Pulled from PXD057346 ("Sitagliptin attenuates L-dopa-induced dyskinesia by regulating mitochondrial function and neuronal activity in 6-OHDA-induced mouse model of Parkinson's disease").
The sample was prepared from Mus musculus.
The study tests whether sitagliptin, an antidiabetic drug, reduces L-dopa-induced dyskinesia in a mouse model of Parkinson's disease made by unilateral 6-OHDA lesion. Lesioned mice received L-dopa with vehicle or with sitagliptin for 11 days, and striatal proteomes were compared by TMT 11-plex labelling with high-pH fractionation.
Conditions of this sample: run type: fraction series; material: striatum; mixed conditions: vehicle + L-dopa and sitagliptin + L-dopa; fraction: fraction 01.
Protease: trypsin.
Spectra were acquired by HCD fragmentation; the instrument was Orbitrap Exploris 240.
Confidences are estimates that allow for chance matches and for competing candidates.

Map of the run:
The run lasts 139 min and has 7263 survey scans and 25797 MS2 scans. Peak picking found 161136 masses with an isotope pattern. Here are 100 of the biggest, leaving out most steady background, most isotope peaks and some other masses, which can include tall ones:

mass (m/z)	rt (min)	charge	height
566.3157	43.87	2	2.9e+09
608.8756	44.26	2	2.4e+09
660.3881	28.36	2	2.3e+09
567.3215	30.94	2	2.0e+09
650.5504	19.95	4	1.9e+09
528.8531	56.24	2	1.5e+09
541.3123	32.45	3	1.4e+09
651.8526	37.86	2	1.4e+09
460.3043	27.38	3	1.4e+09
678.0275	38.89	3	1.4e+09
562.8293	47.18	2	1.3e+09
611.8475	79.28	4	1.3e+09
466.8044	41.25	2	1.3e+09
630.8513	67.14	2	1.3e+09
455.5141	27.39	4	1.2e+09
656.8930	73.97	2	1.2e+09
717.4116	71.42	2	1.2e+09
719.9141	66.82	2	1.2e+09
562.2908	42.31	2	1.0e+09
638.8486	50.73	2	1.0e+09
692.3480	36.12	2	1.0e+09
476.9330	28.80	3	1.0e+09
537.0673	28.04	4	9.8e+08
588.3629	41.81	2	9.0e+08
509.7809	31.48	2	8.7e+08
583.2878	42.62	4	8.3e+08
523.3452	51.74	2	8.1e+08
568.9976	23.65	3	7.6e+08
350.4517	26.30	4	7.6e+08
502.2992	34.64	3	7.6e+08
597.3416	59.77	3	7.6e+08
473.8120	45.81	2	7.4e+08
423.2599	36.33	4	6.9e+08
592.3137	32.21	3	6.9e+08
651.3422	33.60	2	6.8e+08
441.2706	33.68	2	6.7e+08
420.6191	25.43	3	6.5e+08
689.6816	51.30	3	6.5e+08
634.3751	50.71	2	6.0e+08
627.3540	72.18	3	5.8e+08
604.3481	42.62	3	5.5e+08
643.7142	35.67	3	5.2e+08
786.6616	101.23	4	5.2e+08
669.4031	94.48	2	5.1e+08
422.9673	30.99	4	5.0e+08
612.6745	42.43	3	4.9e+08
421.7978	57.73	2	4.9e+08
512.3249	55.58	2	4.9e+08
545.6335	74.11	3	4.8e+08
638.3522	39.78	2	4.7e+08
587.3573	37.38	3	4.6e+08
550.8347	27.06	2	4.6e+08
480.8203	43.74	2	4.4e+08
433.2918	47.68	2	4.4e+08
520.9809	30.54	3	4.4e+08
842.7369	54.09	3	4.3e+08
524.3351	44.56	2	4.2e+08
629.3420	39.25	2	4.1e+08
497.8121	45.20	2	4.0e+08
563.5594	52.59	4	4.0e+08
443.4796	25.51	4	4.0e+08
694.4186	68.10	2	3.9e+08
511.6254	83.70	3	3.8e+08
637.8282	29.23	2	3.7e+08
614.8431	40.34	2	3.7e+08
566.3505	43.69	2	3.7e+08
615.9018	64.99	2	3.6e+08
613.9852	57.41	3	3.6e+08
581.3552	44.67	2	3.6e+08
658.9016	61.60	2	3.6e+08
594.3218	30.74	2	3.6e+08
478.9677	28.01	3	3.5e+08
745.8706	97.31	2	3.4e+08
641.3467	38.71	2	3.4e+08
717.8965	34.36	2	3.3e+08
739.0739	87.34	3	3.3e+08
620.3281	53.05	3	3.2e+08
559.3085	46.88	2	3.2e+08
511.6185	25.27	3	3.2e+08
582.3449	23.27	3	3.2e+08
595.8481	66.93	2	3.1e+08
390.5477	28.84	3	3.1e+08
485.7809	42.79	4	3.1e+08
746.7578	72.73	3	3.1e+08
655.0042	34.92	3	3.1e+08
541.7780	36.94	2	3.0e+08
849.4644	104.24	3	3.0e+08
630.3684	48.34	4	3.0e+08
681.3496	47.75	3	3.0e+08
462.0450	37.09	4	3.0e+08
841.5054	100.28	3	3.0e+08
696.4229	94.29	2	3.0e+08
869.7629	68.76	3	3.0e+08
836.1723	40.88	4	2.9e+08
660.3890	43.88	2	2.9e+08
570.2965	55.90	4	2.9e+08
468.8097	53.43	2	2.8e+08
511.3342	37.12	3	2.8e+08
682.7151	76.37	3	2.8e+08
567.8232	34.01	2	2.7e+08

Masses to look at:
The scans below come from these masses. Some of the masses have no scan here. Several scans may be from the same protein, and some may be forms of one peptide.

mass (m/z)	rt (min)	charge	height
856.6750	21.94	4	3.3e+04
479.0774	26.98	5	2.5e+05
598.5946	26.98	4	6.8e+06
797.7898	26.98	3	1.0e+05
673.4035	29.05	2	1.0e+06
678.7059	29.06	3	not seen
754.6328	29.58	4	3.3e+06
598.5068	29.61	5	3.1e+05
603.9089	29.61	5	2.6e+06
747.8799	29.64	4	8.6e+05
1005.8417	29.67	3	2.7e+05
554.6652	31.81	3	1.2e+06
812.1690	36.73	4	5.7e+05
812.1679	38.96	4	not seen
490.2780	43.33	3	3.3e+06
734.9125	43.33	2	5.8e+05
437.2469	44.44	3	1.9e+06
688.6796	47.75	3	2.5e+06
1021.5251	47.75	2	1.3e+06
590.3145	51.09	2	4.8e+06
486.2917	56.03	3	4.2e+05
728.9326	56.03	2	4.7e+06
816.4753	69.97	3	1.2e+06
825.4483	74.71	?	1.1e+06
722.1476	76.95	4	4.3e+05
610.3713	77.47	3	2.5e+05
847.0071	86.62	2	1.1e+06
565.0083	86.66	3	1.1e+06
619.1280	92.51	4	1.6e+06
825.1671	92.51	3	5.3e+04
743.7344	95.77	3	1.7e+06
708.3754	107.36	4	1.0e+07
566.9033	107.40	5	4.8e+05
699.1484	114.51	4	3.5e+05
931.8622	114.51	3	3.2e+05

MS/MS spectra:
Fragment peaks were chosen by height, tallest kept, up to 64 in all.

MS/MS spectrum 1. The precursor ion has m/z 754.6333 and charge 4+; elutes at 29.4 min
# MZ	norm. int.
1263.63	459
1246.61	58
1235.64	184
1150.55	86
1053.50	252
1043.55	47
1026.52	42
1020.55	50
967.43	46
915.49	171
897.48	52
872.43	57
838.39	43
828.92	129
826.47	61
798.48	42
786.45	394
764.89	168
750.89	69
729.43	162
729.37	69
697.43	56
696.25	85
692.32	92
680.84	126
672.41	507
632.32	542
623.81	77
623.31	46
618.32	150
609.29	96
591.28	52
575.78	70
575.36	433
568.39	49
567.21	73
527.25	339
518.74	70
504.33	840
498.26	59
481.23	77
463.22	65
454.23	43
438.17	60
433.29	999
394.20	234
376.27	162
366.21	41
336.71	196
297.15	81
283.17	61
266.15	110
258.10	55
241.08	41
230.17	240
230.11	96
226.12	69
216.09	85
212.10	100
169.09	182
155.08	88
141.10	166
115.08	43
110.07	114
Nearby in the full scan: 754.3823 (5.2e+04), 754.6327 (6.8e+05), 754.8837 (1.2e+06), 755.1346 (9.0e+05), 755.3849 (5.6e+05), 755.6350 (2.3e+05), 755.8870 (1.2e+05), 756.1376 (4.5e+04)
What each peak is: 376.27 (y1 +K(tmt)) | 433.29 (y2 +G) | 504.33 (y3 +A) | 575.36 (y4 +A) | 672.41 (y5 +P) | 336.71 (y5^2) | 729.43 (y6 +G) | 786.45 (y7 +G) | 915.49 (y8 +E) | 1043.55 (y9 +Q) | 438.17 (b4) | 567.21 (b5 +E) | 696.25 (b6 +E) | 1053.50 (b7 +K(tmt)) | 527.25 (b7^2) | 1150.55 (b8 +P) | 575.78 (b8^2) | 1263.63 (b9 +L) | 632.32 (b9^2) | 680.84 (b10^2 +P) | 454.23 (b10^3) | 729.37 (b11^2 +P) | 764.89 (b12^2 +A) | 828.92 (b13^2 +Q) | 872.43 (b14^2 +S) | 897.48 (y8-18) | 1026.52 (y9-17) | 518.74 (b7-17^2) | 1246.61 (b9-17) | 623.31 (b9-18^2) | 623.81 (b9-17^2) | 216.09 (a2) | 1235.64 (a9) | 141.10 (int. PA-28) | 155.08 (int. GP) | 169.09 (int. PA) | 212.10 (int. GGP) | 226.12 (int. GPA) | 230.11 (int. QT) | 258.10 (int. QE) | 266.15 (int. PPA) | 297.15 (int. PAQ) | 394.20 (int. PPAQ) | 481.23 (int. PPAQS) | 568.39 (int. K(tmt)PL) | 609.29 (int. PPAQSQ) | 697.43 (int. EK(tmt)PL) | 110.07 (immonium H) | 230.17 (intact tag)
Possible identities: {"NEGHEEK(tmt)PLPPAQSQTQEGGPAAGK(tmt)": 0.99}
Source protein: Microtubule-associated protein 6 (Map6, Q7TSJ2)

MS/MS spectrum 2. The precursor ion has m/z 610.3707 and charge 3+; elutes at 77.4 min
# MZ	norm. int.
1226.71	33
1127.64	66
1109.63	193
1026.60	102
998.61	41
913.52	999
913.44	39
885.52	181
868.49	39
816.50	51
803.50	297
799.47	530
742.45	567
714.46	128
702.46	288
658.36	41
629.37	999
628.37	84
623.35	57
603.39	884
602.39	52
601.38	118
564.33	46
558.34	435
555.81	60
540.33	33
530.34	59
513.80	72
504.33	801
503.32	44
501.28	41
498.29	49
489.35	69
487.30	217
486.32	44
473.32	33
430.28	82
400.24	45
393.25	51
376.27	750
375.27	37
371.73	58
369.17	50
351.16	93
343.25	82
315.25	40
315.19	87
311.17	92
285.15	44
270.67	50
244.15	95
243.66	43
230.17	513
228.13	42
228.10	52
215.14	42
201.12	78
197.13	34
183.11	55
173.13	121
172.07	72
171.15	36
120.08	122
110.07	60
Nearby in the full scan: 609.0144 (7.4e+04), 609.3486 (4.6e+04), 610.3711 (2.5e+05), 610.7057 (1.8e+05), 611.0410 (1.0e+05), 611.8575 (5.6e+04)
What each peak is: 376.27 (y1 +K(tmt)) | 504.33 (y2 +Q) | 603.39 (y3 +V) | 702.46 (y4 +V) | 803.50 (y5 +T) | 343.25 (b1 +(tmt)-L) | 430.28 (b2 +S) | 558.34 (b3 +Q) | 629.37 (b4 +A) | 742.45 (b5 +L) | 799.47 (b6 +G) | 913.52 (b7 +N) | 1026.60 (b8 +I) | 1127.64 (b9 +T) | 1226.71 (b10 +V) | 486.32 (y2-18) | 487.30 (y2-17) | 244.15 (y2-17^2) | 540.33 (b3-18) | 1109.63 (b9-18) | 315.25 (a1) | 530.34 (a3) | 601.38 (a4) | 714.46 (a5) | 885.52 (a7) | 998.61 (a8) | 172.07 (int. GN) | 173.13 (int. TV-28) | 183.11 (int. TV-18) | 197.13 (int. IT-18) | 201.12 (int. TV) | 215.14 (int. IT) | 228.13 (int. NI) | 285.15 (int. LGN) | 230.17 (intact tag)
Possible identities: {"(tmt)-LSQALGNITVVQK(tmt)": 0.99}
Source protein: ATP-dependent (S)-NAD(P)H-hydrate dehydratase (Naxd, Q9CZ42)

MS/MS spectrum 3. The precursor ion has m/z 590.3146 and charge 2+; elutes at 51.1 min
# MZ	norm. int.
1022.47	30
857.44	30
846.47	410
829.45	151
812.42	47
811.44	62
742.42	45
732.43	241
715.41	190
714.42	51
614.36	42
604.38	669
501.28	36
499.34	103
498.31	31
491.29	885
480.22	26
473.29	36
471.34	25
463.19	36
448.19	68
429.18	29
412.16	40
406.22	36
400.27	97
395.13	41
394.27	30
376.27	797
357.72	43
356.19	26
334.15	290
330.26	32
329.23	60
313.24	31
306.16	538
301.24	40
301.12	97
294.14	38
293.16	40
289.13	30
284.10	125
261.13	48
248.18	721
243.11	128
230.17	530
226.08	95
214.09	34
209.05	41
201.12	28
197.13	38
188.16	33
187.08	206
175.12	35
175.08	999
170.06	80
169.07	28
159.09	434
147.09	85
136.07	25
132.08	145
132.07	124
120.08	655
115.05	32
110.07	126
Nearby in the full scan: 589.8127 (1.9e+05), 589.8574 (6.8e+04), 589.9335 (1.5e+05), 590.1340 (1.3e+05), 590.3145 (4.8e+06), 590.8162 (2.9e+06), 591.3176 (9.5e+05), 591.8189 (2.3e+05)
What each peak is: 376.27 (y1 +K(tmt)) | 491.29 (y2 +D) | 604.38 (y3 +L) | 732.43 (y4 +Q) | 846.47 (y5 +N) | 334.15 (b2 +FW) | 448.19 (b3 +N) | 473.29 (y2-18) | 714.42 (y4-18) | 715.41 (y4-17) | 357.72 (y4-18^2) | 829.45 (y5-17) | 306.16 (a2) | 243.11 (int. NQ) | 301.12 (int. WN) | 356.19 (int. NQL) | 429.18 (int. WNQ) | 120.08 (immonium F) | 159.09 (immonium W) | 230.17 (intact tag)
Possible identities: {"FWNQLDK(tmt)": 0.98}
Source protein: Microtubule-associated protein 6 (Map6, Q7TSJ2)

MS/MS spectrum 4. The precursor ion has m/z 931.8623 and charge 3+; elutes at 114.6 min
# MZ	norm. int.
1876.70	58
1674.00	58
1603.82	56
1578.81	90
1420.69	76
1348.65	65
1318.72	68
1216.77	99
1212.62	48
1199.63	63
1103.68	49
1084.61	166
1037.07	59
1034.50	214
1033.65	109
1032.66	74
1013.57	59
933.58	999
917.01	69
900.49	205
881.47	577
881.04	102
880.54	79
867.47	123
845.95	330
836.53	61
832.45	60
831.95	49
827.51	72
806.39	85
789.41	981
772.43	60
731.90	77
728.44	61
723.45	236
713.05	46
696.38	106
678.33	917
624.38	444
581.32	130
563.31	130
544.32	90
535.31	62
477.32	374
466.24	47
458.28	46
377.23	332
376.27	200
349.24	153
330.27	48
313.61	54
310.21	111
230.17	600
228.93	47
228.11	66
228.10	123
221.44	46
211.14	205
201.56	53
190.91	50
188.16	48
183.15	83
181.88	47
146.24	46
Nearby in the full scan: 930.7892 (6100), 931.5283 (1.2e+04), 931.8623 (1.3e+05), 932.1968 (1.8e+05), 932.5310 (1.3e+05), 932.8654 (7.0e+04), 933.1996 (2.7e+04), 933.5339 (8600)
What each peak is: 376.27 (y1 +K(tmt)) | 477.32 (y2 +T) | 624.38 (y3 +F) | 723.45 (y4 +V) | 836.53 (y5 +L) | 933.58 (y6 +P) | 1032.66 (y7 +V) | 1103.68 (y8 +A) | 1216.77 (y9 +I) | 880.54 (y12^2 +K(tmt)AD) | 377.23 (b1 +(tmt)-F) | 563.31 (b2 +W) | 678.33 (b3 +N(deam)) | 806.39 (b4 +Q) | 1034.50 (b6 +LD) | 696.38 (b7^2 +K(tmt)) | 731.90 (b8^2 +A) | 789.41 (b9^2 +D) | 845.95 (b10^2 +I) | 881.47 (b11^2 +A) | 349.24 (a1) | 535.31 (a2) | 183.15 (int. PL-28) | 211.14 (int. PL) | 310.21 (int. VPL) | 544.32 (int. DK(tmt)A) | 230.17 (intact tag) | 881.04 (y12^2 13C)
Possible identities: {"(tmt)-FWN(deam)QLDK(tmt)ADIAVPLVFTK(tmt)": 0.99}
Source protein: Microtubule-associated protein 6 (Map6, Q7TSJ2)

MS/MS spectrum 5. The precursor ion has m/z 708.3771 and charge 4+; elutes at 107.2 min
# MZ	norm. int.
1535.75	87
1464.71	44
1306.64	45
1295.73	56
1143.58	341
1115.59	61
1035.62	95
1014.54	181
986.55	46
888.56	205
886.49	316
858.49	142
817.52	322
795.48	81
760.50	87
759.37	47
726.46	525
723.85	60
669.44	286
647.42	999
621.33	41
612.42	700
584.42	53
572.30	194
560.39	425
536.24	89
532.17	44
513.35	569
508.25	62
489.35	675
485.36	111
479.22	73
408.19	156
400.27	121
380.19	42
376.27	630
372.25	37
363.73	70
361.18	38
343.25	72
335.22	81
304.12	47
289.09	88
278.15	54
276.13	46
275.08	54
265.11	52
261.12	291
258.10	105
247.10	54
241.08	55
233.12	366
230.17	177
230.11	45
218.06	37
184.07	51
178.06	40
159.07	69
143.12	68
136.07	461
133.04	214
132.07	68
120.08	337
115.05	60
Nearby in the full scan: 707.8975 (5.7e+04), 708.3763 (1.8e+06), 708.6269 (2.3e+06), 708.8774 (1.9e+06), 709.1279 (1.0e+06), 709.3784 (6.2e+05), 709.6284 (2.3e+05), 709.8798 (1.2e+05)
What each peak is: 376.27 (y1 +K(tmt)) | 489.35 (y2 +L) | 560.39 (y3 +A) | 647.42 (y4 +S) | 760.50 (y5 +I) | 817.52 (y6 +G) | 888.56 (y7 +A) | 1035.62 (y8 +F) | 1295.73 (y10 +PY) | 343.25 (b1 +(tmt)-I) | 400.27 (b2 +G) | 513.35 (b3 +I) | 612.42 (b4 +V) | 669.44 (b5 +G) | 726.46 (b6 +G) | 886.49 (b7 +C(cam)) | 1014.54 (b8 +Q) | 1143.58 (b9 +E) | 1306.64 (b10 +Y) | 1464.71 (b12 +TG) | 1535.75 (b13 +A) | 485.36 (a3) | 584.42 (a4) | 858.49 (a7) | 986.55 (a8) | 1115.59 (a9) | 115.05 (int. GG) | 159.07 (int. TG) | 218.06 (int. GC(cam)) | 230.11 (int. TGA) | 233.12 (int. PY-28) | 247.10 (int. YT-18) | 258.10 (int. QE) | 261.12 (int. PY) | 265.11 (int. YT) | 275.08 (int. GGC(cam)) | 276.13 (int. FAG) | 289.09 (int. C(cam)Q) | 408.19 (int. PYF) | 479.22 (int. APYF) | 536.24 (int. PYFAG) | 120.08 (immonium F) | 133.04 (immonium C(cam)) | 136.07 (immonium Y) | 230.17 (intact tag)
Possible identities: {"(tmt)-IGIVGGC(cam)QEYTGAPYFAGISALK(tmt)": 0.99}
Source protein: ATP-dependent (S)-NAD(P)H-hydrate dehydratase (Naxd, Q9CZ42)

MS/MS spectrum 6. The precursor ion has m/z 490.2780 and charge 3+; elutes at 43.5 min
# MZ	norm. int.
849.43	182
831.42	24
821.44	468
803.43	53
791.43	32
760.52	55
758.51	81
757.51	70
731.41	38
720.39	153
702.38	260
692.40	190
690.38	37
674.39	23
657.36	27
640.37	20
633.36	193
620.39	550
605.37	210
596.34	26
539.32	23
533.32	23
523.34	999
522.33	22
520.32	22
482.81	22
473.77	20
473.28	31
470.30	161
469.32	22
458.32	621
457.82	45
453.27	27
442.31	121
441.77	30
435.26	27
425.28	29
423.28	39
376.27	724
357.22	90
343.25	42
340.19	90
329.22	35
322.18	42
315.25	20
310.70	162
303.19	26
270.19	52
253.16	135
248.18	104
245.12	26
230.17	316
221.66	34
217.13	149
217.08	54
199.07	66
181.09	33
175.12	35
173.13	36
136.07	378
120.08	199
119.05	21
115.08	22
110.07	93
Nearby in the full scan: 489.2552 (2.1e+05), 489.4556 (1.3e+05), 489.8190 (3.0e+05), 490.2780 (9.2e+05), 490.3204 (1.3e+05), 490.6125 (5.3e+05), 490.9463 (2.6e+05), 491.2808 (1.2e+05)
What each peak is: 376.27 (y1 +K(tmt)) | 523.34 (y2 +F) | 620.39 (y3 +P) | 310.70 (y3^2) | 270.19 (b2 +IR) | 357.22 (b3 +S) | 470.30 (b4 +L) | 633.36 (b5 +Y) | 720.39 (b6 +S) | 849.43 (b7 +E) | 731.41 (y4-18) | 253.16 (b2-17) | 340.19 (b3-17) | 453.27 (b4-17) | 702.38 (b6-18) | 831.42 (b7-18) | 329.22 (a3) | 442.31 (a4) | 605.37 (a5) | 692.40 (a6) | 821.44 (a7) | 199.07 (int. SE-18) | 217.08 (int. SE) | 217.13 (int. PF-28) | 245.12 (int. PF) | 120.08 (immonium F) | 136.07 (immonium Y) | 230.17 (intact tag)
Possible identities: {"IRSLYSEPFK(tmt)": 0.99}
Source protein: Microtubule-associated protein 6 (Map6, Q7TSJ2)

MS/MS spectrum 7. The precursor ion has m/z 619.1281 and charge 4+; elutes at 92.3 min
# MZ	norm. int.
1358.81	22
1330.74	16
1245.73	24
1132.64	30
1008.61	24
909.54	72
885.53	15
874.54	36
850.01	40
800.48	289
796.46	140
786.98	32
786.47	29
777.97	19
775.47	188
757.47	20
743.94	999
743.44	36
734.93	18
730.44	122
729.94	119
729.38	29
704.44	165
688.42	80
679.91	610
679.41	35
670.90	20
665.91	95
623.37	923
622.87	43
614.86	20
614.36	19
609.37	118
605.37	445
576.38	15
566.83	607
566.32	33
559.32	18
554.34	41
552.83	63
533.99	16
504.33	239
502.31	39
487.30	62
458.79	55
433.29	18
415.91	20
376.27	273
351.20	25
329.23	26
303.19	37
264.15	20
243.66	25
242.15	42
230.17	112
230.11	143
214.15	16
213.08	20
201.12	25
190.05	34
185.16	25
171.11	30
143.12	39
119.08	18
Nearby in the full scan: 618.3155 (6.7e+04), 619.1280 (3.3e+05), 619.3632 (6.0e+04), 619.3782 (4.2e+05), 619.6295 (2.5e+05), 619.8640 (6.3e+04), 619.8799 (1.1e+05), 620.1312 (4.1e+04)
What each peak is: 376.27 (y1 +K(tmt)) | 504.33 (y2 +Q) | 605.37 (y3 +T) | 303.19 (y3^2) | 704.44 (y4 +V) | 775.47 (y5 +A) | 874.54 (y6 +V) | 559.32 (b3 +(tmt)-SLE) | 458.79 (b4^2 +K(tmt)) | 502.31 (b5^2 +S) | 1132.64 (b6 +E) | 566.83 (b6^2) | 1245.73 (b7 +L) | 623.37 (b7^2) | 1358.81 (b8 +I) | 679.91 (b8^2) | 743.94 (b9^2 +Q) | 800.48 (b10^2 +L) | 850.01 (b11^2 +V) | 885.53 (b12^2 +A) | 487.30 (y2-17) | 757.47 (y5-18) | 614.36 (b7-18^2) | 670.90 (b8-18^2) | 734.93 (b9-18^2) | 614.86 (parent-17^4) | 143.12 (int. VA-28) | 171.11 (int. VA) | 201.12 (int. VT) | 214.15 (int. IQ-28) | 230.11 (int. TQ) | 242.15 (int. IQ) | 230.17 (intact tag)
Possible identities: {"(tmt)-SLEK(tmt)SELIQLVAVTQK(tmt)": 0.99}
Source protein: Exocyst complex component 7 (Exoc7, O35250)

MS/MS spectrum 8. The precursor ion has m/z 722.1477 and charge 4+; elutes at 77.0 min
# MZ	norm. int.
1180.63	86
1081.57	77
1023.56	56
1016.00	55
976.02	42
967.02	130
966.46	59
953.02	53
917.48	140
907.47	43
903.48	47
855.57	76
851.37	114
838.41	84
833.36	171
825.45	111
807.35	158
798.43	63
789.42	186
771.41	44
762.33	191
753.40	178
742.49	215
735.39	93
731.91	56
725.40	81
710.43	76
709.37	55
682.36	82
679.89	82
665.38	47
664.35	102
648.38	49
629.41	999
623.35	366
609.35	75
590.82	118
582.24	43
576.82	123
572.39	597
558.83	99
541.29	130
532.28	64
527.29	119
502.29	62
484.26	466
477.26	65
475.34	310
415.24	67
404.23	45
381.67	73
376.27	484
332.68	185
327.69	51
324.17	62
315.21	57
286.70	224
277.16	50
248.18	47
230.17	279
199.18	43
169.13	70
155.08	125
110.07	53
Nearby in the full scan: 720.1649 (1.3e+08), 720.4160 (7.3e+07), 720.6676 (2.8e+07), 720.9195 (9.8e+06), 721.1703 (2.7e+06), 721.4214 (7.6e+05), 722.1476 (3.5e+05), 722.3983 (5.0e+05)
What each peak is: 376.27 (y1 +K(tmt)) | 475.34 (y2 +V) | 572.39 (y3 +P) | 286.70 (y3^2) | 629.41 (y4 +G) | 315.21 (y4^2) | 742.49 (y5 +L) | 855.57 (y6 +L) | 415.24 (b2 +(tmt)-GQ) | 582.24 (b3 +S(ph)) | 851.37 (b6 +PTA) | 838.41 (b12^2) | 966.46 (b15^2 +QGA) | 1016.00 (b16^2 +V) | 484.26 (b3-98) | 682.36 (b5-98) | 762.33 (b5-18) | 753.40 (b6-98) | 833.36 (b6-18) | 907.47 (b8-98) | 731.91 (b11-98^2) | 789.42 (b12-98^2) | 917.48 (b15-98^2) | 967.02 (b16-98^2) | 1023.56 (b17-98^2) | 155.08 (int. PG) | 710.43 (int. PGPTK(tmt)) | 825.45 (int. PGPTK(tmt)D) | 230.17 (intact tag)
Possible identities: {"(tmt)-GQS(ph)PTAPGPTK(tmt)DQGAVLLGPVK(tmt)": 0.99}
Source protein: Microtubule-associated protein 6 (Map6, Q7TSJ2)

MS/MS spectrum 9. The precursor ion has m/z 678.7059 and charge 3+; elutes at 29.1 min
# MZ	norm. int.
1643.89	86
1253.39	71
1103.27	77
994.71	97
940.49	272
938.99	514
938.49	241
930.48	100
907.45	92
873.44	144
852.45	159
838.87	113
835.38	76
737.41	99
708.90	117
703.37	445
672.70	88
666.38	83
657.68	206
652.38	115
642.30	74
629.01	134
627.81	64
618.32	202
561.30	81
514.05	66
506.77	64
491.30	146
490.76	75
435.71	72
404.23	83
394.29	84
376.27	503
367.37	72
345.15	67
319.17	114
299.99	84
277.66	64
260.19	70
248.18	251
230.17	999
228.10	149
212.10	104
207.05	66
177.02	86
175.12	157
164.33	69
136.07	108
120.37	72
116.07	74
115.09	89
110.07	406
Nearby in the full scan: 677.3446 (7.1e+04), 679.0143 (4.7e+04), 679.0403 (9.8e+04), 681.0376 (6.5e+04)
What each peak is: 376.27 (y1 +K(tmt)) | 491.30 (y2 +D) | 703.37 (y4 +PD) | 708.90 (y9^2) | 737.41 (y10^2 +G) | 852.45 (y12^2 +TE) | 561.30 (b3 +(tmt)-TTE) | 618.32 (b4 +G) | 873.44 (b7 +PSA) | 666.38 (b9^2 +TK(tmt)) | 672.70 (parent-18^3) | 230.17 (intact tag)
Possible identities: {"(tmt)-TTEGPSATK(tmt)PDDK(tmt)": 0.99}
Source protein: Microtubule-associated protein 6 (Map6, Q7TSJ2)

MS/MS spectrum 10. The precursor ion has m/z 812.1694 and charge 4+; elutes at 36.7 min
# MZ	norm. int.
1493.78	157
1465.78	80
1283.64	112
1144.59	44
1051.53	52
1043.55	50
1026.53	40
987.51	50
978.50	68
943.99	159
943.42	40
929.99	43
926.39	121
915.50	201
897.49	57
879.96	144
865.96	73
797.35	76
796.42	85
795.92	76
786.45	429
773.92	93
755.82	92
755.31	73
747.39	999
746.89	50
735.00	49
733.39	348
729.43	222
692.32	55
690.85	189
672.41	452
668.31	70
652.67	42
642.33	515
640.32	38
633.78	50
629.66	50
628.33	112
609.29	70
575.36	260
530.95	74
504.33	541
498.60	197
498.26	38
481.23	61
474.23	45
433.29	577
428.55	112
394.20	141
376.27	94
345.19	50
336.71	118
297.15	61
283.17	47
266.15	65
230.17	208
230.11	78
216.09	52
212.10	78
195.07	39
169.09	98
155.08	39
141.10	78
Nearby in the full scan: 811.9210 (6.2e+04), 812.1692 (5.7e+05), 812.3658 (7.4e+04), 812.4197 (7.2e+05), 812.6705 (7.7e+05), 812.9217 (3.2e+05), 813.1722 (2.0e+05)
Compared with scan 1, the neutral mass is about 230.14 Da heavier. Shared peaks include that scan's y3, y4, y5, y5^2, y6, y7, y8 and y9. Shifted by that mass, divided by the ion's charge: scan 1's b4 to 668.31, b5 to 797.35, b6 to 926.39, b7 to 1283.64, b7^2 to 642.33.
What each peak is: 376.27 (y1 +K(tmt)) | 433.29 (y2 +G) | 504.33 (y3 +A) | 575.36 (y4 +A) | 672.41 (y5 +P) | 336.71 (y5^2) | 729.43 (y6 +G) | 786.45 (y7 +G) | 915.50 (y8 +E) | 1043.55 (y9 +Q) | 1144.59 (y10 +T) | 345.19 (b1 +(tmt)-N(deam)) | 474.23 (b2 +E) | 668.31 (b4 +GH) | 797.35 (b5 +E) | 926.39 (b6 +E) | 1283.64 (b7 +K(tmt)) | 642.33 (b7^2) | 428.55 (b7^3) | 690.85 (b8^2 +P) | 1493.78 (b9 +L) | 747.39 (b9^2) | 498.60 (b9^3) | 795.92 (b10^2 +P) | 530.95 (b10^3) | 879.96 (b12^2 +PA) | 943.99 (b13^2 +Q) | 629.66 (b13^3) | 987.51 (b14^2 +S) | 1051.53 (b15^2 +Q) | 897.49 (y8-18) | 1026.53 (y9-17) | 978.50 (b14-18^2) | 640.32 (a4) | 1465.78 (a9) | 141.10 (int. PA-28) | 155.08 (int. GP) | 169.09 (int. PA) | 212.10 (int. GGP) | 216.09 (int. QS) | 230.11 (int. QT) | 266.15 (int. PPA) | 297.15 (int. PAQ) | 394.20 (int. PPAQ) | 481.23 (int. PPAQS) | 609.29 (int. PPAQSQ) | 230.17 (intact tag) | 796.42 (b10^2 13C)
Possible identities: {"(tmt)-N(deam)EGHEEK(tmt)PLPPAQSQTQEGGPAAGK(tmt)": 0.99}
Source protein: Microtubule-associated protein 6 (Map6, Q7TSJ2)

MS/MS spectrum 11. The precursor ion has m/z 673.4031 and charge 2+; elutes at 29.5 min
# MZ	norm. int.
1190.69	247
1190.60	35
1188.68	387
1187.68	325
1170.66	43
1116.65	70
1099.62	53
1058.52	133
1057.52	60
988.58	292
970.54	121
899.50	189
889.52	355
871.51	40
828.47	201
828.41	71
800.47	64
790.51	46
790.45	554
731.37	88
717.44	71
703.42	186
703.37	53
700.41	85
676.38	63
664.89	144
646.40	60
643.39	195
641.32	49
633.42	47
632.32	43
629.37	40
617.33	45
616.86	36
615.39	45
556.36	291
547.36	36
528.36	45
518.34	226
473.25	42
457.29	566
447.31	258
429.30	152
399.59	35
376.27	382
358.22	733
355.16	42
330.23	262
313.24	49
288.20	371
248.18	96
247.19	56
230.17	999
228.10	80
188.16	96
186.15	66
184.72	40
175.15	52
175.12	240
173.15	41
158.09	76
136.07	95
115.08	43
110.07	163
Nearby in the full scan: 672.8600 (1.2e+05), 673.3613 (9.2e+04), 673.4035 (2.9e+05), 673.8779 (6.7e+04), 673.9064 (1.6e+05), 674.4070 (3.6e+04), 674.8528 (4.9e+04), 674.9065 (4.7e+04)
What each peak is: 376.27 (y1 +K(tmt)) | 447.31 (y2 +A) | 518.34 (y3 +A) | 646.40 (y4 +Q) | 703.42 (y5 +G) | 790.45 (y6 +S) | 889.52 (y7 +V) | 988.58 (y8 +V) | 358.22 (b1 +(tmt)-Q) | 457.29 (b2 +V) | 556.36 (b3 +V) | 643.39 (b4 +S) | 700.41 (b5 +G) | 828.47 (b6 +Q) | 899.50 (b7 +A) | 970.54 (b8 +A) | 871.51 (y7-18) | 330.23 (a1) | 429.30 (a2) | 528.36 (a3) | 615.39 (a4) | 800.47 (a6) | 664.89 (parent-17^2) | 230.17 (intact tag)
Possible identities: {"(tmt)-QVVSGQAAK(tmt)": 0.99}
Source protein: Microtubule-associated protein 6 (Map6, Q7TSJ2)

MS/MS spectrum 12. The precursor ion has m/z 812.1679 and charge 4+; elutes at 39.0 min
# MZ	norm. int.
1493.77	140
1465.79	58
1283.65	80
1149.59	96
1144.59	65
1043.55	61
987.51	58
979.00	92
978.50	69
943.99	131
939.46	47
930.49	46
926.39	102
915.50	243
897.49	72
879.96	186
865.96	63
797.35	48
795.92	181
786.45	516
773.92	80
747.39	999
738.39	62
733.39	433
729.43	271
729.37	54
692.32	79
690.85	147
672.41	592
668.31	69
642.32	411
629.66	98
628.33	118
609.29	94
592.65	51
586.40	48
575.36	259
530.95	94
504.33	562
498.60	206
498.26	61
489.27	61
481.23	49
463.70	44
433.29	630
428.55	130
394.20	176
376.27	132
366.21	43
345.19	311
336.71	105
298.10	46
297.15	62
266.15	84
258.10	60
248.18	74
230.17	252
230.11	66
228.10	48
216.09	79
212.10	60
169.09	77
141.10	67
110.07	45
Same precursor as scan 10, but 2 min later. Shared peaks include scan 10's y4, y5, y5^2, y6, y7, y8, y9 and y10.
What each peak is: 376.27 (y1 +K(tmt)) | 433.29 (y2 +G) | 504.33 (y3 +A) | 575.36 (y4 +A) | 672.41 (y5 +P) | 336.71 (y5^2) | 729.43 (y6 +G) | 786.45 (y7 +G) | 915.50 (y8 +E) | 1043.55 (y9 +Q) | 1144.59 (y10 +T) | 345.19 (b1 +(tmt)-N(deam)) | 668.31 (b4 +EGH) | 797.35 (b5 +E) | 926.39 (b6 +E) | 463.70 (b6^2) | 1283.65 (b7 +K(tmt)) | 642.32 (b7^2) | 428.55 (b7^3) | 690.85 (b8^2 +P) | 1493.77 (b9 +L) | 747.39 (b9^2) | 498.60 (b9^3) | 795.92 (b10^2 +P) | 530.95 (b10^3) | 879.96 (b12^2 +PA) | 943.99 (b13^2 +Q) | 629.66 (b13^3) | 987.51 (b14^2 +S) | 897.49 (y8-18) | 738.39 (b9-18^2) | 978.50 (b14-18^2) | 979.00 (b14-17^2) | 1465.79 (a9) | 141.10 (int. PA-28) | 169.09 (int. PA) | 212.10 (int. GGP) | 216.09 (int. QS) | 230.11 (int. QT) | 258.10 (int. QE) | 266.15 (int. PPA) | 297.15 (int. PAQ) | 394.20 (int. PPAQ) | 481.23 (int. PPAQS) | 609.29 (int. PPAQSQ) | 110.07 (immonium H) | 230.17 (intact tag)
Possible identities: {"(tmt)-N(deam)EGHEEK(tmt)PLPPAQSQTQEGGPAAGK(tmt)": 0.99}
Source protein: Microtubule-associated protein 6 (Map6, Q7TSJ2)

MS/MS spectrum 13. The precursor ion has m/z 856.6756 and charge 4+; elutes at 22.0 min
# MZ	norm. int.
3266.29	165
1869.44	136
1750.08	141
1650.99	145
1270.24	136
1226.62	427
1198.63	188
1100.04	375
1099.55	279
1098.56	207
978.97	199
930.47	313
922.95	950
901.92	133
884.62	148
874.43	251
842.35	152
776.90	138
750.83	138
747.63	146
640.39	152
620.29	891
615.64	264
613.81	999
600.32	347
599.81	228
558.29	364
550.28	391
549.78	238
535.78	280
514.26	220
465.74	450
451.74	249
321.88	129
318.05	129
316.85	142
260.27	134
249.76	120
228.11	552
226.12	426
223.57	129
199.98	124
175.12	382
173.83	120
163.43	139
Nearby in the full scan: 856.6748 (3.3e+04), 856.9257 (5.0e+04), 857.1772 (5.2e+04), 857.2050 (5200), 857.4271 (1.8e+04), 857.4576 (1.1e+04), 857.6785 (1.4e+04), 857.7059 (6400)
What each peak is: 175.12 (y1 +R) | 620.29 (y6) | 874.43 (y15^2) | 922.95 (y16^2 +P) | 615.64 (y16^3) | 930.47 (b6) | 465.74 (b6^2) | 514.26 (b7^2 +P) | 1098.56 (b8 +A) | 549.78 (b8^2) | 1226.62 (b9 +Q) | 613.81 (b9^2) | 1198.63 (a9) | 226.12 (int. QP) | 640.39 (int. PK(tmt)GQ) | 1099.55 (b8 13C)
Possible identities: {"(tmt)-ARSEEQPAQPQQPPK(tmt)GQSQASN(deam)GTGTER": 0.85}
Source protein: GRAM domain-containing protein 4 (Gramd4, Q8CB44)

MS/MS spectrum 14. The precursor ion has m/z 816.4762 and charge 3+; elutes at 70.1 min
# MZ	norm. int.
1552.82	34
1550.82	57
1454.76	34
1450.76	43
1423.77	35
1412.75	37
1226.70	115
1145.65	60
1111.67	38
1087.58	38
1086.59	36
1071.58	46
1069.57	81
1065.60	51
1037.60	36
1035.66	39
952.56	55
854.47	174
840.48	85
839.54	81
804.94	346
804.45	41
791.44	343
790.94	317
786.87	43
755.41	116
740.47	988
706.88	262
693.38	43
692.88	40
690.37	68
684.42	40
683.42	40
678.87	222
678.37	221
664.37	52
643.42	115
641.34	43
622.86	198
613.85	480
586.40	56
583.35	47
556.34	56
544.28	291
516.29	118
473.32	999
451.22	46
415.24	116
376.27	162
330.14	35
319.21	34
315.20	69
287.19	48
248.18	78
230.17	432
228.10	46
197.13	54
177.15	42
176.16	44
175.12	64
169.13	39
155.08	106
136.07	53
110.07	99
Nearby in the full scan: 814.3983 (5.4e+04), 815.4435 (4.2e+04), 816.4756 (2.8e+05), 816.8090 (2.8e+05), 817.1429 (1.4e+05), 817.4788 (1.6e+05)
What each peak is: 376.27 (y1 +K(tmt)) | 473.32 (y2 +P) | 586.40 (y3 +L) | 643.42 (y4 +G) | 740.47 (y5 +P) | 839.54 (y6 +V) | 1035.66 (y8 +PV) | 952.56 (y14^2) | 287.19 (b1 +(tmt)-G) | 415.24 (b2 +Q) | 544.28 (b3 +E) | 641.34 (b4 +P) | 1111.67 (b6 +LK(tmt)) | 556.34 (b6^2) | 1226.70 (b7 +D) | 613.85 (b7^2) | 678.37 (b8^2 +Q(deam)) | 1412.75 (b9 +G) | 706.88 (b9^2) | 755.41 (b10^2 +P) | 804.94 (b11^2 +V) | 854.47 (b12^2 +V) | 516.29 (a3) | 155.08 (int. GP) | 169.13 (int. PV-28) | 197.13 (int. PV) | 683.42 (int. PLK(tmt)D) | 230.17 (intact tag) | 678.87 (b8^2 13C)
Possible identities: {"(tmt)-GQEPLK(tmt)DQ(deam)GPVVPGLPK(tmt)": 0.99}
Source protein: Microtubule-associated protein 6 (Map6, Q7TSJ2)

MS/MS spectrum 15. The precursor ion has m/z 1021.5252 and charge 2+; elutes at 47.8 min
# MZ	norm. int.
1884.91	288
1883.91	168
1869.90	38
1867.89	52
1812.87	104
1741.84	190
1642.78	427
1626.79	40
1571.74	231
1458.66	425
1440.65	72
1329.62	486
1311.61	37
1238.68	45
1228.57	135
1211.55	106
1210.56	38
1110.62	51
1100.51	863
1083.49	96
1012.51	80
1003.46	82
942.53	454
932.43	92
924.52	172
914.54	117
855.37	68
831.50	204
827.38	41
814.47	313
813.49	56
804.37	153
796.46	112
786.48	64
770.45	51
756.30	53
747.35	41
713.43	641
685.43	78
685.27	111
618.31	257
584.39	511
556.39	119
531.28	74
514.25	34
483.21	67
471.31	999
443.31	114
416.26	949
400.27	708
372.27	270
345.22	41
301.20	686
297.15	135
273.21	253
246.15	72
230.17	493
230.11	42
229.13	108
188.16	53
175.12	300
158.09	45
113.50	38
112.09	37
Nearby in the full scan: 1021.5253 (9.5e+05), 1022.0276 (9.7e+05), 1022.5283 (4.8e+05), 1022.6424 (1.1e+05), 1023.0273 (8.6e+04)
What each peak is: 175.12 (y1 +R) | 246.15 (y2 +A) | 345.22 (y3 +V) | 416.26 (y4 +A) | 531.28 (y5 +D) | 618.31 (y6 +S) | 747.35 (y7 +E) | 804.37 (y8 +G) | 932.43 (y9 +Q) | 1003.46 (y10 +A) | 1100.51 (y11 +P) | 1228.57 (y12 +Q) | 1329.62 (y13 +T) | 1458.66 (y14 +E) | 1571.74 (y15 +I) | 1642.78 (y16 +A) | 1741.84 (y17 +V) | 301.20 (b1 +(tmt)-A) | 400.27 (b2 +V) | 471.31 (b3 +A) | 584.39 (b4 +I) | 713.43 (b5 +E) | 814.47 (b6 +T) | 942.53 (b7 +Q) | 1110.62 (b9 +PA) | 1238.68 (b10 +Q) | 1626.79 (b14) | 158.09 (y1-17) | 229.13 (y2-17) | 514.25 (y5-17) | 1083.49 (y11-17) | 1210.56 (y12-18) | 1211.55 (y12-17) | 1311.61 (y13-18) | 1440.65 (y14-18) | 796.46 (b6-18) | 924.52 (b7-18) | 273.21 (a1) | 372.27 (a2) | 443.31 (a3) | 556.39 (a4) | 685.43 (a5) | 786.48 (a6) | 914.54 (a7) | 1012.51 (parent-18^2) | 230.11 (int. TQ) | 297.15 (int. QPA) | 483.21 (int. PAQGE) | 112.09 (immonium R-17) | 230.17 (intact tag)
Possible identities: {"(tmt)-AVAIETQPAQGESDAVAR": 0.99}
Source protein: Microtubule-associated protein 6 (Map6, Q7TSJ2)

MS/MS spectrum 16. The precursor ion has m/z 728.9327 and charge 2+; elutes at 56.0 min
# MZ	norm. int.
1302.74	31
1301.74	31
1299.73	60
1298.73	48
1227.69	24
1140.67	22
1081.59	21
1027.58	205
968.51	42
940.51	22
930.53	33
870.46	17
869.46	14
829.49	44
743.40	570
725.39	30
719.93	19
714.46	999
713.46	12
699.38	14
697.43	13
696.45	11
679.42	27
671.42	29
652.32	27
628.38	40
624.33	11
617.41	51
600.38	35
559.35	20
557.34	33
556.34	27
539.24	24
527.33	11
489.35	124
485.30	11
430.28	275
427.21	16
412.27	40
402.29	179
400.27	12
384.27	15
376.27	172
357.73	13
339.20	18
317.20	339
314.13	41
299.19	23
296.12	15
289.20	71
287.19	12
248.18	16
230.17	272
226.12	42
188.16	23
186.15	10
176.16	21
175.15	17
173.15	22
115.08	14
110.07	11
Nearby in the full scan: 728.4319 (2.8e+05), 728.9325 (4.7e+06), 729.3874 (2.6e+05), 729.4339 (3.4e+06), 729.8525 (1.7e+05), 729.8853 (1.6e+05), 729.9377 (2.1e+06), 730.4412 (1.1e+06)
What each peak is: 376.27 (y1 +K(tmt)) | 489.35 (y2 +L) | 617.41 (y3 +Q) | 714.46 (y4 +P) | 357.73 (y4^2) | 829.49 (y5 +D) | 930.53 (y6 +T) | 1027.58 (y7 +P) | 1140.67 (y8 +L) | 317.20 (b1 +(tmt)-S) | 430.28 (b2 +L) | 527.33 (b3 +P) | 628.38 (b4 +T) | 743.40 (b5 +D) | 968.51 (b7 +PQ) | 1081.59 (b8 +L) | 600.38 (y3-17) | 696.45 (y4-18) | 697.43 (y4-17) | 412.27 (b2-18) | 725.39 (b5-18) | 289.20 (a1) | 402.29 (a2) | 940.51 (a7) | 719.93 (parent-18^2) | 226.12 (int. PQ) | 296.12 (int. PTD-18) | 314.13 (int. PTD) | 339.20 (int. PQL) | 427.21 (int. LPTD) | 539.24 (int. PTDPQ) | 652.32 (int. PTDPQL) | 230.17 (intact tag)
Possible identities: {"(tmt)-SLPTDPQLK(tmt)": 0.99}
Source protein: GRAM domain-containing protein 4 (Gramd4, Q8CB44)

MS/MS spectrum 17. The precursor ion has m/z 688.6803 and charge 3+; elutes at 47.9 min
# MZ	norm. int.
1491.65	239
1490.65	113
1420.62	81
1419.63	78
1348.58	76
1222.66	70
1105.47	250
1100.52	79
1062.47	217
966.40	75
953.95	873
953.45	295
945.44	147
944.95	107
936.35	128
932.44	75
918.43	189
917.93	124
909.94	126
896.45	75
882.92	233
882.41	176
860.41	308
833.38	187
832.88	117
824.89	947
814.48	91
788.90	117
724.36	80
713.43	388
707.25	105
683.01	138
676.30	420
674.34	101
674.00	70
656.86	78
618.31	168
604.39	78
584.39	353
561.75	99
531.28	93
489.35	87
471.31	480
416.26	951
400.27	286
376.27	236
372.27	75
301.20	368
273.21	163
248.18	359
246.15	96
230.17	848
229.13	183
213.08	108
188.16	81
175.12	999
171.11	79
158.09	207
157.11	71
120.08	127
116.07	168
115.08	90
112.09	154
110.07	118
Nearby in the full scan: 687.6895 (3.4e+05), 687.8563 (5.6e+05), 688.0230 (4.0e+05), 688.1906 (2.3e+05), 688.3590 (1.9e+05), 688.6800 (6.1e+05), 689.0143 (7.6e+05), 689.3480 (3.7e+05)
What each peak is: -
Possible identities: no confident match

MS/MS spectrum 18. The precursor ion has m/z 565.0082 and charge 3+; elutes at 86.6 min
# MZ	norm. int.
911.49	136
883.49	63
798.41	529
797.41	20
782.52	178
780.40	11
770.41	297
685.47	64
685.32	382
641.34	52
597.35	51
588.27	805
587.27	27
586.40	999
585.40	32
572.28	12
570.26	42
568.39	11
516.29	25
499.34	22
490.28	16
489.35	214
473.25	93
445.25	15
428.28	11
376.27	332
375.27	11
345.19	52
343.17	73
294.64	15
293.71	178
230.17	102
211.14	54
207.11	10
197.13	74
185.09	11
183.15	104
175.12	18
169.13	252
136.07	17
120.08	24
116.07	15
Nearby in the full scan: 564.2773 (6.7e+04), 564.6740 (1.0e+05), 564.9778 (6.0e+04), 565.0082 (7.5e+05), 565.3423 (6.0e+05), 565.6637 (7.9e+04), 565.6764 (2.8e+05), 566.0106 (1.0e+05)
What each peak is: 376.27 (y1 +K(tmt)) | 489.35 (y2 +L) | 586.40 (y3 +P) | 293.71 (y3^2) | 685.47 (y4 +V) | 782.52 (y5 +P) | 345.19 (b1 +(tmt)-N(deam)) | 473.25 (b2 +Q) | 588.27 (b3 +D) | 685.32 (b4 +P) | 798.41 (b5 +I) | 911.49 (b6 +I) | 568.39 (y3-18) | 570.26 (b3-18) | 780.40 (b5-18) | 445.25 (a2) | 770.41 (a5) | 883.49 (a6) | 169.13 (int. PV-28) | 183.15 (int. PI-28) | 197.13 (int. PV) | 211.14 (int. PI) | 230.17 (intact tag)
Possible identities: {"(tmt)-N(deam)QDPIIPVPLK(tmt)": 0.99}
Source protein: Microtubule-associated protein 6 (Map6, Q7TSJ2)

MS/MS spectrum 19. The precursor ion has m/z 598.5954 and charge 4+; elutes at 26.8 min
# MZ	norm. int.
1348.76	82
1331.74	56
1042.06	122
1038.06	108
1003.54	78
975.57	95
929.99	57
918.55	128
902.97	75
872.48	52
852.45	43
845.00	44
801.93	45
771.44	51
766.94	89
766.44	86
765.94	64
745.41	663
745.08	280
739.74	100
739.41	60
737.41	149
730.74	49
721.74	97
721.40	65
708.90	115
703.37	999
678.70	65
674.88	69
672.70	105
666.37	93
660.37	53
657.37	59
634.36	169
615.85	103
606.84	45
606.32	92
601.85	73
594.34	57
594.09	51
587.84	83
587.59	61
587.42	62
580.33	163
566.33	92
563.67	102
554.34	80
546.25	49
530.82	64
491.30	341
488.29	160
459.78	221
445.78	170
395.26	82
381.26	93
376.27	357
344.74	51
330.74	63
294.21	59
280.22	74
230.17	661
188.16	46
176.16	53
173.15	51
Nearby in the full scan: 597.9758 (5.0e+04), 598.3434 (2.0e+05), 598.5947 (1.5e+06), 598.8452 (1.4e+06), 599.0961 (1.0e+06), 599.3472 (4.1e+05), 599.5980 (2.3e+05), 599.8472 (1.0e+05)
Against scan 9, this peptide measures about 357.26 Da heavier. The peaks in common include scan 9's y1, y2, y4, y9^2, y10^2 and y12^2. Shifted by that mass, divided by the ion's charge: that scan's b3 to 918.55 (b4 here), b4 to 975.57 (b5 here), b9^2 to 845.00 (b10^2 here).
What each peak is: 376.27 (y1 +K(tmt)) | 491.30 (y2 +D) | 606.32 (y3 +D) | 703.37 (y4 +P) | 530.82 (y5^2 +K(tmt)) | 660.37 (y8^2 +SAT) | 708.90 (y9^2 +P) | 737.41 (y10^2 +G) | 801.93 (y11^2 +E) | 852.45 (y12^2 +T) | 902.97 (y13^2 +T) | 587.42 (b1 +(tmt)-K(tmt)) | 294.21 (b1^2) | 344.74 (b2^2 +T) | 395.26 (b3^2 +T) | 918.55 (b4 +E) | 459.78 (b4^2) | 975.57 (b5 +G) | 488.29 (b5^2) | 580.33 (b7^2 +PS) | 615.85 (b8^2 +A) | 1331.74 (b9 +T) | 666.37 (b9^2) | 845.00 (b10^2 +K(tmt)) | 563.67 (b10^3) | 634.36 (b12^3 +PD) | 672.70 (b13^3 +D) | 606.84 (b8-18^2) | 657.37 (b9-18^2) | 594.09 (parent-18^4) | 594.34 (parent-17^4) | 230.17 (intact tag)
Possible identities: {"(tmt)-K(tmt)TTEGPSATK(tmt)PDDK(tmt)": 0.99}
Source protein: Microtubule-associated protein 6 (Map6, Q7TSJ2)

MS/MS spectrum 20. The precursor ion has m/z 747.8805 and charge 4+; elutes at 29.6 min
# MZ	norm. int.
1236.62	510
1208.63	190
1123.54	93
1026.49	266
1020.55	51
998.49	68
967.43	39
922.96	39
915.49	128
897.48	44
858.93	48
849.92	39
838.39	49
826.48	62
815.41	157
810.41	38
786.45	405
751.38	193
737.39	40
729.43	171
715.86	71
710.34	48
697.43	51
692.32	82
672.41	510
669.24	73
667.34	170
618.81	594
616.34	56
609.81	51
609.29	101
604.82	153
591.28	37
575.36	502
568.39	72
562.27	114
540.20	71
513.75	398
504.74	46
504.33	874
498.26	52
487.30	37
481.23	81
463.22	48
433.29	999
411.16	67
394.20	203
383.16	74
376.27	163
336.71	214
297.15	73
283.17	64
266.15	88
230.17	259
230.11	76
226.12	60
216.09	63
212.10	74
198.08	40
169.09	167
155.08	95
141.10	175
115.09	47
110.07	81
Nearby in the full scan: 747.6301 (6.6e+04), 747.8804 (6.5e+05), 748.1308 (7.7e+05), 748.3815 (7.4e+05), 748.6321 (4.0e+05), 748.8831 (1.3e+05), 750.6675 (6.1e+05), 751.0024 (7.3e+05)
What each peak is: 376.27 (y1 +K(tmt)) | 433.29 (y2 +G) | 504.33 (y3 +A) | 575.36 (y4 +A) | 672.41 (y5 +P) | 336.71 (y5^2) | 729.43 (y6 +G) | 786.45 (y7 +G) | 915.49 (y8 +E) | 411.16 (b4) | 540.20 (b5 +E) | 669.24 (b6 +E) | 1026.49 (b7 +K(tmt)) | 513.75 (b7^2) | 1123.54 (b8 +P) | 562.27 (b8^2) | 1236.62 (b9 +L) | 618.81 (b9^2) | 667.34 (b10^2 +P) | 715.86 (b11^2 +P) | 751.38 (b12^2 +A) | 815.41 (b13^2 +Q) | 858.93 (b14^2 +S) | 922.96 (b15^2 +Q) | 487.30 (y3-17) | 897.48 (y8-18) | 504.74 (b7-18^2) | 609.81 (b9-18^2) | 849.92 (b14-18^2) | 383.16 (a4) | 998.49 (a7) | 1208.63 (a9) | 141.10 (int. PA-28) | 155.08 (int. GP) | 169.09 (int. PA) | 198.08 (int. QS-18) | 212.10 (int. GGP) | 216.09 (int. QS) | 226.12 (int. GPA) | 230.11 (int. QT) | 266.15 (int. PPA) | 297.15 (int. PAQ) | 394.20 (int. PPAQ) | 481.23 (int. PPAQS) | 568.39 (int. K(tmt)PL) | 609.29 (int. PPAQSQ) | 616.34 (int. EEK(tmt)) | 697.43 (int. EK(tmt)PL) | 110.07 (immonium H) | 230.17 (intact tag)
Possible identities: {"SEGHEEK(tmt)PLPPAQSQTQEGGPAAGK(tmt)": 0.99}
Source protein: Microtubule-associated protein 6 (Map6, Q7TSJ2)

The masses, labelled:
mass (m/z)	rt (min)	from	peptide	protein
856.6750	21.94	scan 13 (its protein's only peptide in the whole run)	(tmt)-ARSEEQPAQPQQPPK(tmt)GQSQASN(deam)GTGTER	Gramd4 (rests on one peptide)
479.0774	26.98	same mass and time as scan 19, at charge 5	(tmt)-K(tmt)TTEGPSATK(tmt)PDDK(tmt)	Map6
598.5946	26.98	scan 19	(tmt)-K(tmt)TTEGPSATK(tmt)PDDK(tmt)	Map6
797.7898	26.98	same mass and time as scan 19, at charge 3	(tmt)-K(tmt)TTEGPSATK(tmt)PDDK(tmt)	Map6
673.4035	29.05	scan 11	(tmt)-QVVSGQAAK(tmt)	Map6
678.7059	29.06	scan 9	(tmt)-TTEGPSATK(tmt)PDDK(tmt)	Map6
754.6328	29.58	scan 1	NEGHEEK(tmt)PLPPAQSQTQEGGPAAGK(tmt)	Map6
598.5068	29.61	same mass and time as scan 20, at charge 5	SEGHEEK(tmt)PLPPAQSQTQEGGPAAGK(tmt)	Map6
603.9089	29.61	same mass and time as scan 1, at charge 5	NEGHEEK(tmt)PLPPAQSQTQEGGPAAGK(tmt)	Map6
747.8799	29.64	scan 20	SEGHEEK(tmt)PLPPAQSQTQEGGPAAGK(tmt)	Map6
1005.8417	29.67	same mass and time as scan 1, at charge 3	NEGHEEK(tmt)PLPPAQSQTQEGGPAAGK(tmt)	Map6
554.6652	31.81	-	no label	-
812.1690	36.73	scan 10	(tmt)-N(deam)EGHEEK(tmt)PLPPAQSQTQEGGPAAGK(tmt)	Map6
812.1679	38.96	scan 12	(tmt)-N(deam)EGHEEK(tmt)PLPPAQSQTQEGGPAAGK(tmt)	Map6
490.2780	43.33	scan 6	IRSLYSEPFK(tmt)	Map6
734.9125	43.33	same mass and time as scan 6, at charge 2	IRSLYSEPFK(tmt)	Map6
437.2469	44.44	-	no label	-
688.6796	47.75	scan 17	no label	-
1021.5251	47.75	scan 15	(tmt)-AVAIETQPAQGESDAVAR	Map6
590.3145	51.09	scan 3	FWNQLDK(tmt)	Map6
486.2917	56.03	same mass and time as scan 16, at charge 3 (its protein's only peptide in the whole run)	(tmt)-SLPTDPQLK(tmt)	Gramd4 (rests on one peptide)
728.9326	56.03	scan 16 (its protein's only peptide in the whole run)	(tmt)-SLPTDPQLK(tmt)	Gramd4 (rests on one peptide)
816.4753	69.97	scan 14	(tmt)-GQEPLK(tmt)DQ(deam)GPVVPGLPK(tmt)	Map6
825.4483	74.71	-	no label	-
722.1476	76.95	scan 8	(tmt)-GQS(ph)PTAPGPTK(tmt)DQGAVLLGPVK(tmt)	Map6
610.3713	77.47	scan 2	(tmt)-LSQALGNITVVQK(tmt)	Naxd
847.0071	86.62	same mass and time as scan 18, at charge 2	(tmt)-N(deam)QDPIIPVPLK(tmt)	Map6
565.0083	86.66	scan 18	(tmt)-N(deam)QDPIIPVPLK(tmt)	Map6
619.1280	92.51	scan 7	(tmt)-SLEK(tmt)SELIQLVAVTQK(tmt)	Exoc7
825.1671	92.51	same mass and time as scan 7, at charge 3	(tmt)-SLEK(tmt)SELIQLVAVTQK(tmt)	Exoc7
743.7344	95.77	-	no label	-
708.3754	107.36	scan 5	(tmt)-IGIVGGC(cam)QEYTGAPYFAGISALK(tmt)	Naxd
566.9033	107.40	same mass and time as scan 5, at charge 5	(tmt)-IGIVGGC(cam)QEYTGAPYFAGISALK(tmt)	Naxd
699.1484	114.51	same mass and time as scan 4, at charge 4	(tmt)-FWN(deam)QLDK(tmt)ADIAVPLVFTK(tmt)	Map6
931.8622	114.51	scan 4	(tmt)-FWN(deam)QLDK(tmt)ADIAVPLVFTK(tmt)	Map6

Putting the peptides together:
- Scans 1, 3, 4, 6, 8, 9, 10, 11, 12, 14, 15, 18, 19 and 20: 12 peptides of Microtubule-associated protein 6 (Map6, Q7TSJ2). These scans cover residues 15-32, 60-77, 248-272, 294-318, 489-498, 530-538, 540-553, 602-618, 630-651 and 841-851 of its 906 residues.
- Scans 2 and 5: 2 peptides of ATP-dependent (S)-NAD(P)H-hydrate dehydratase (Naxd, Q9CZ42). These scans cover residues 72-94 and 230-242 of its 343 residues.
- Scans 13 and 16: 2 peptides of GRAM domain-containing protein 4 (Gramd4, Q8CB44). These scans cover residues 185-212 and 450-458 of its 633 residues.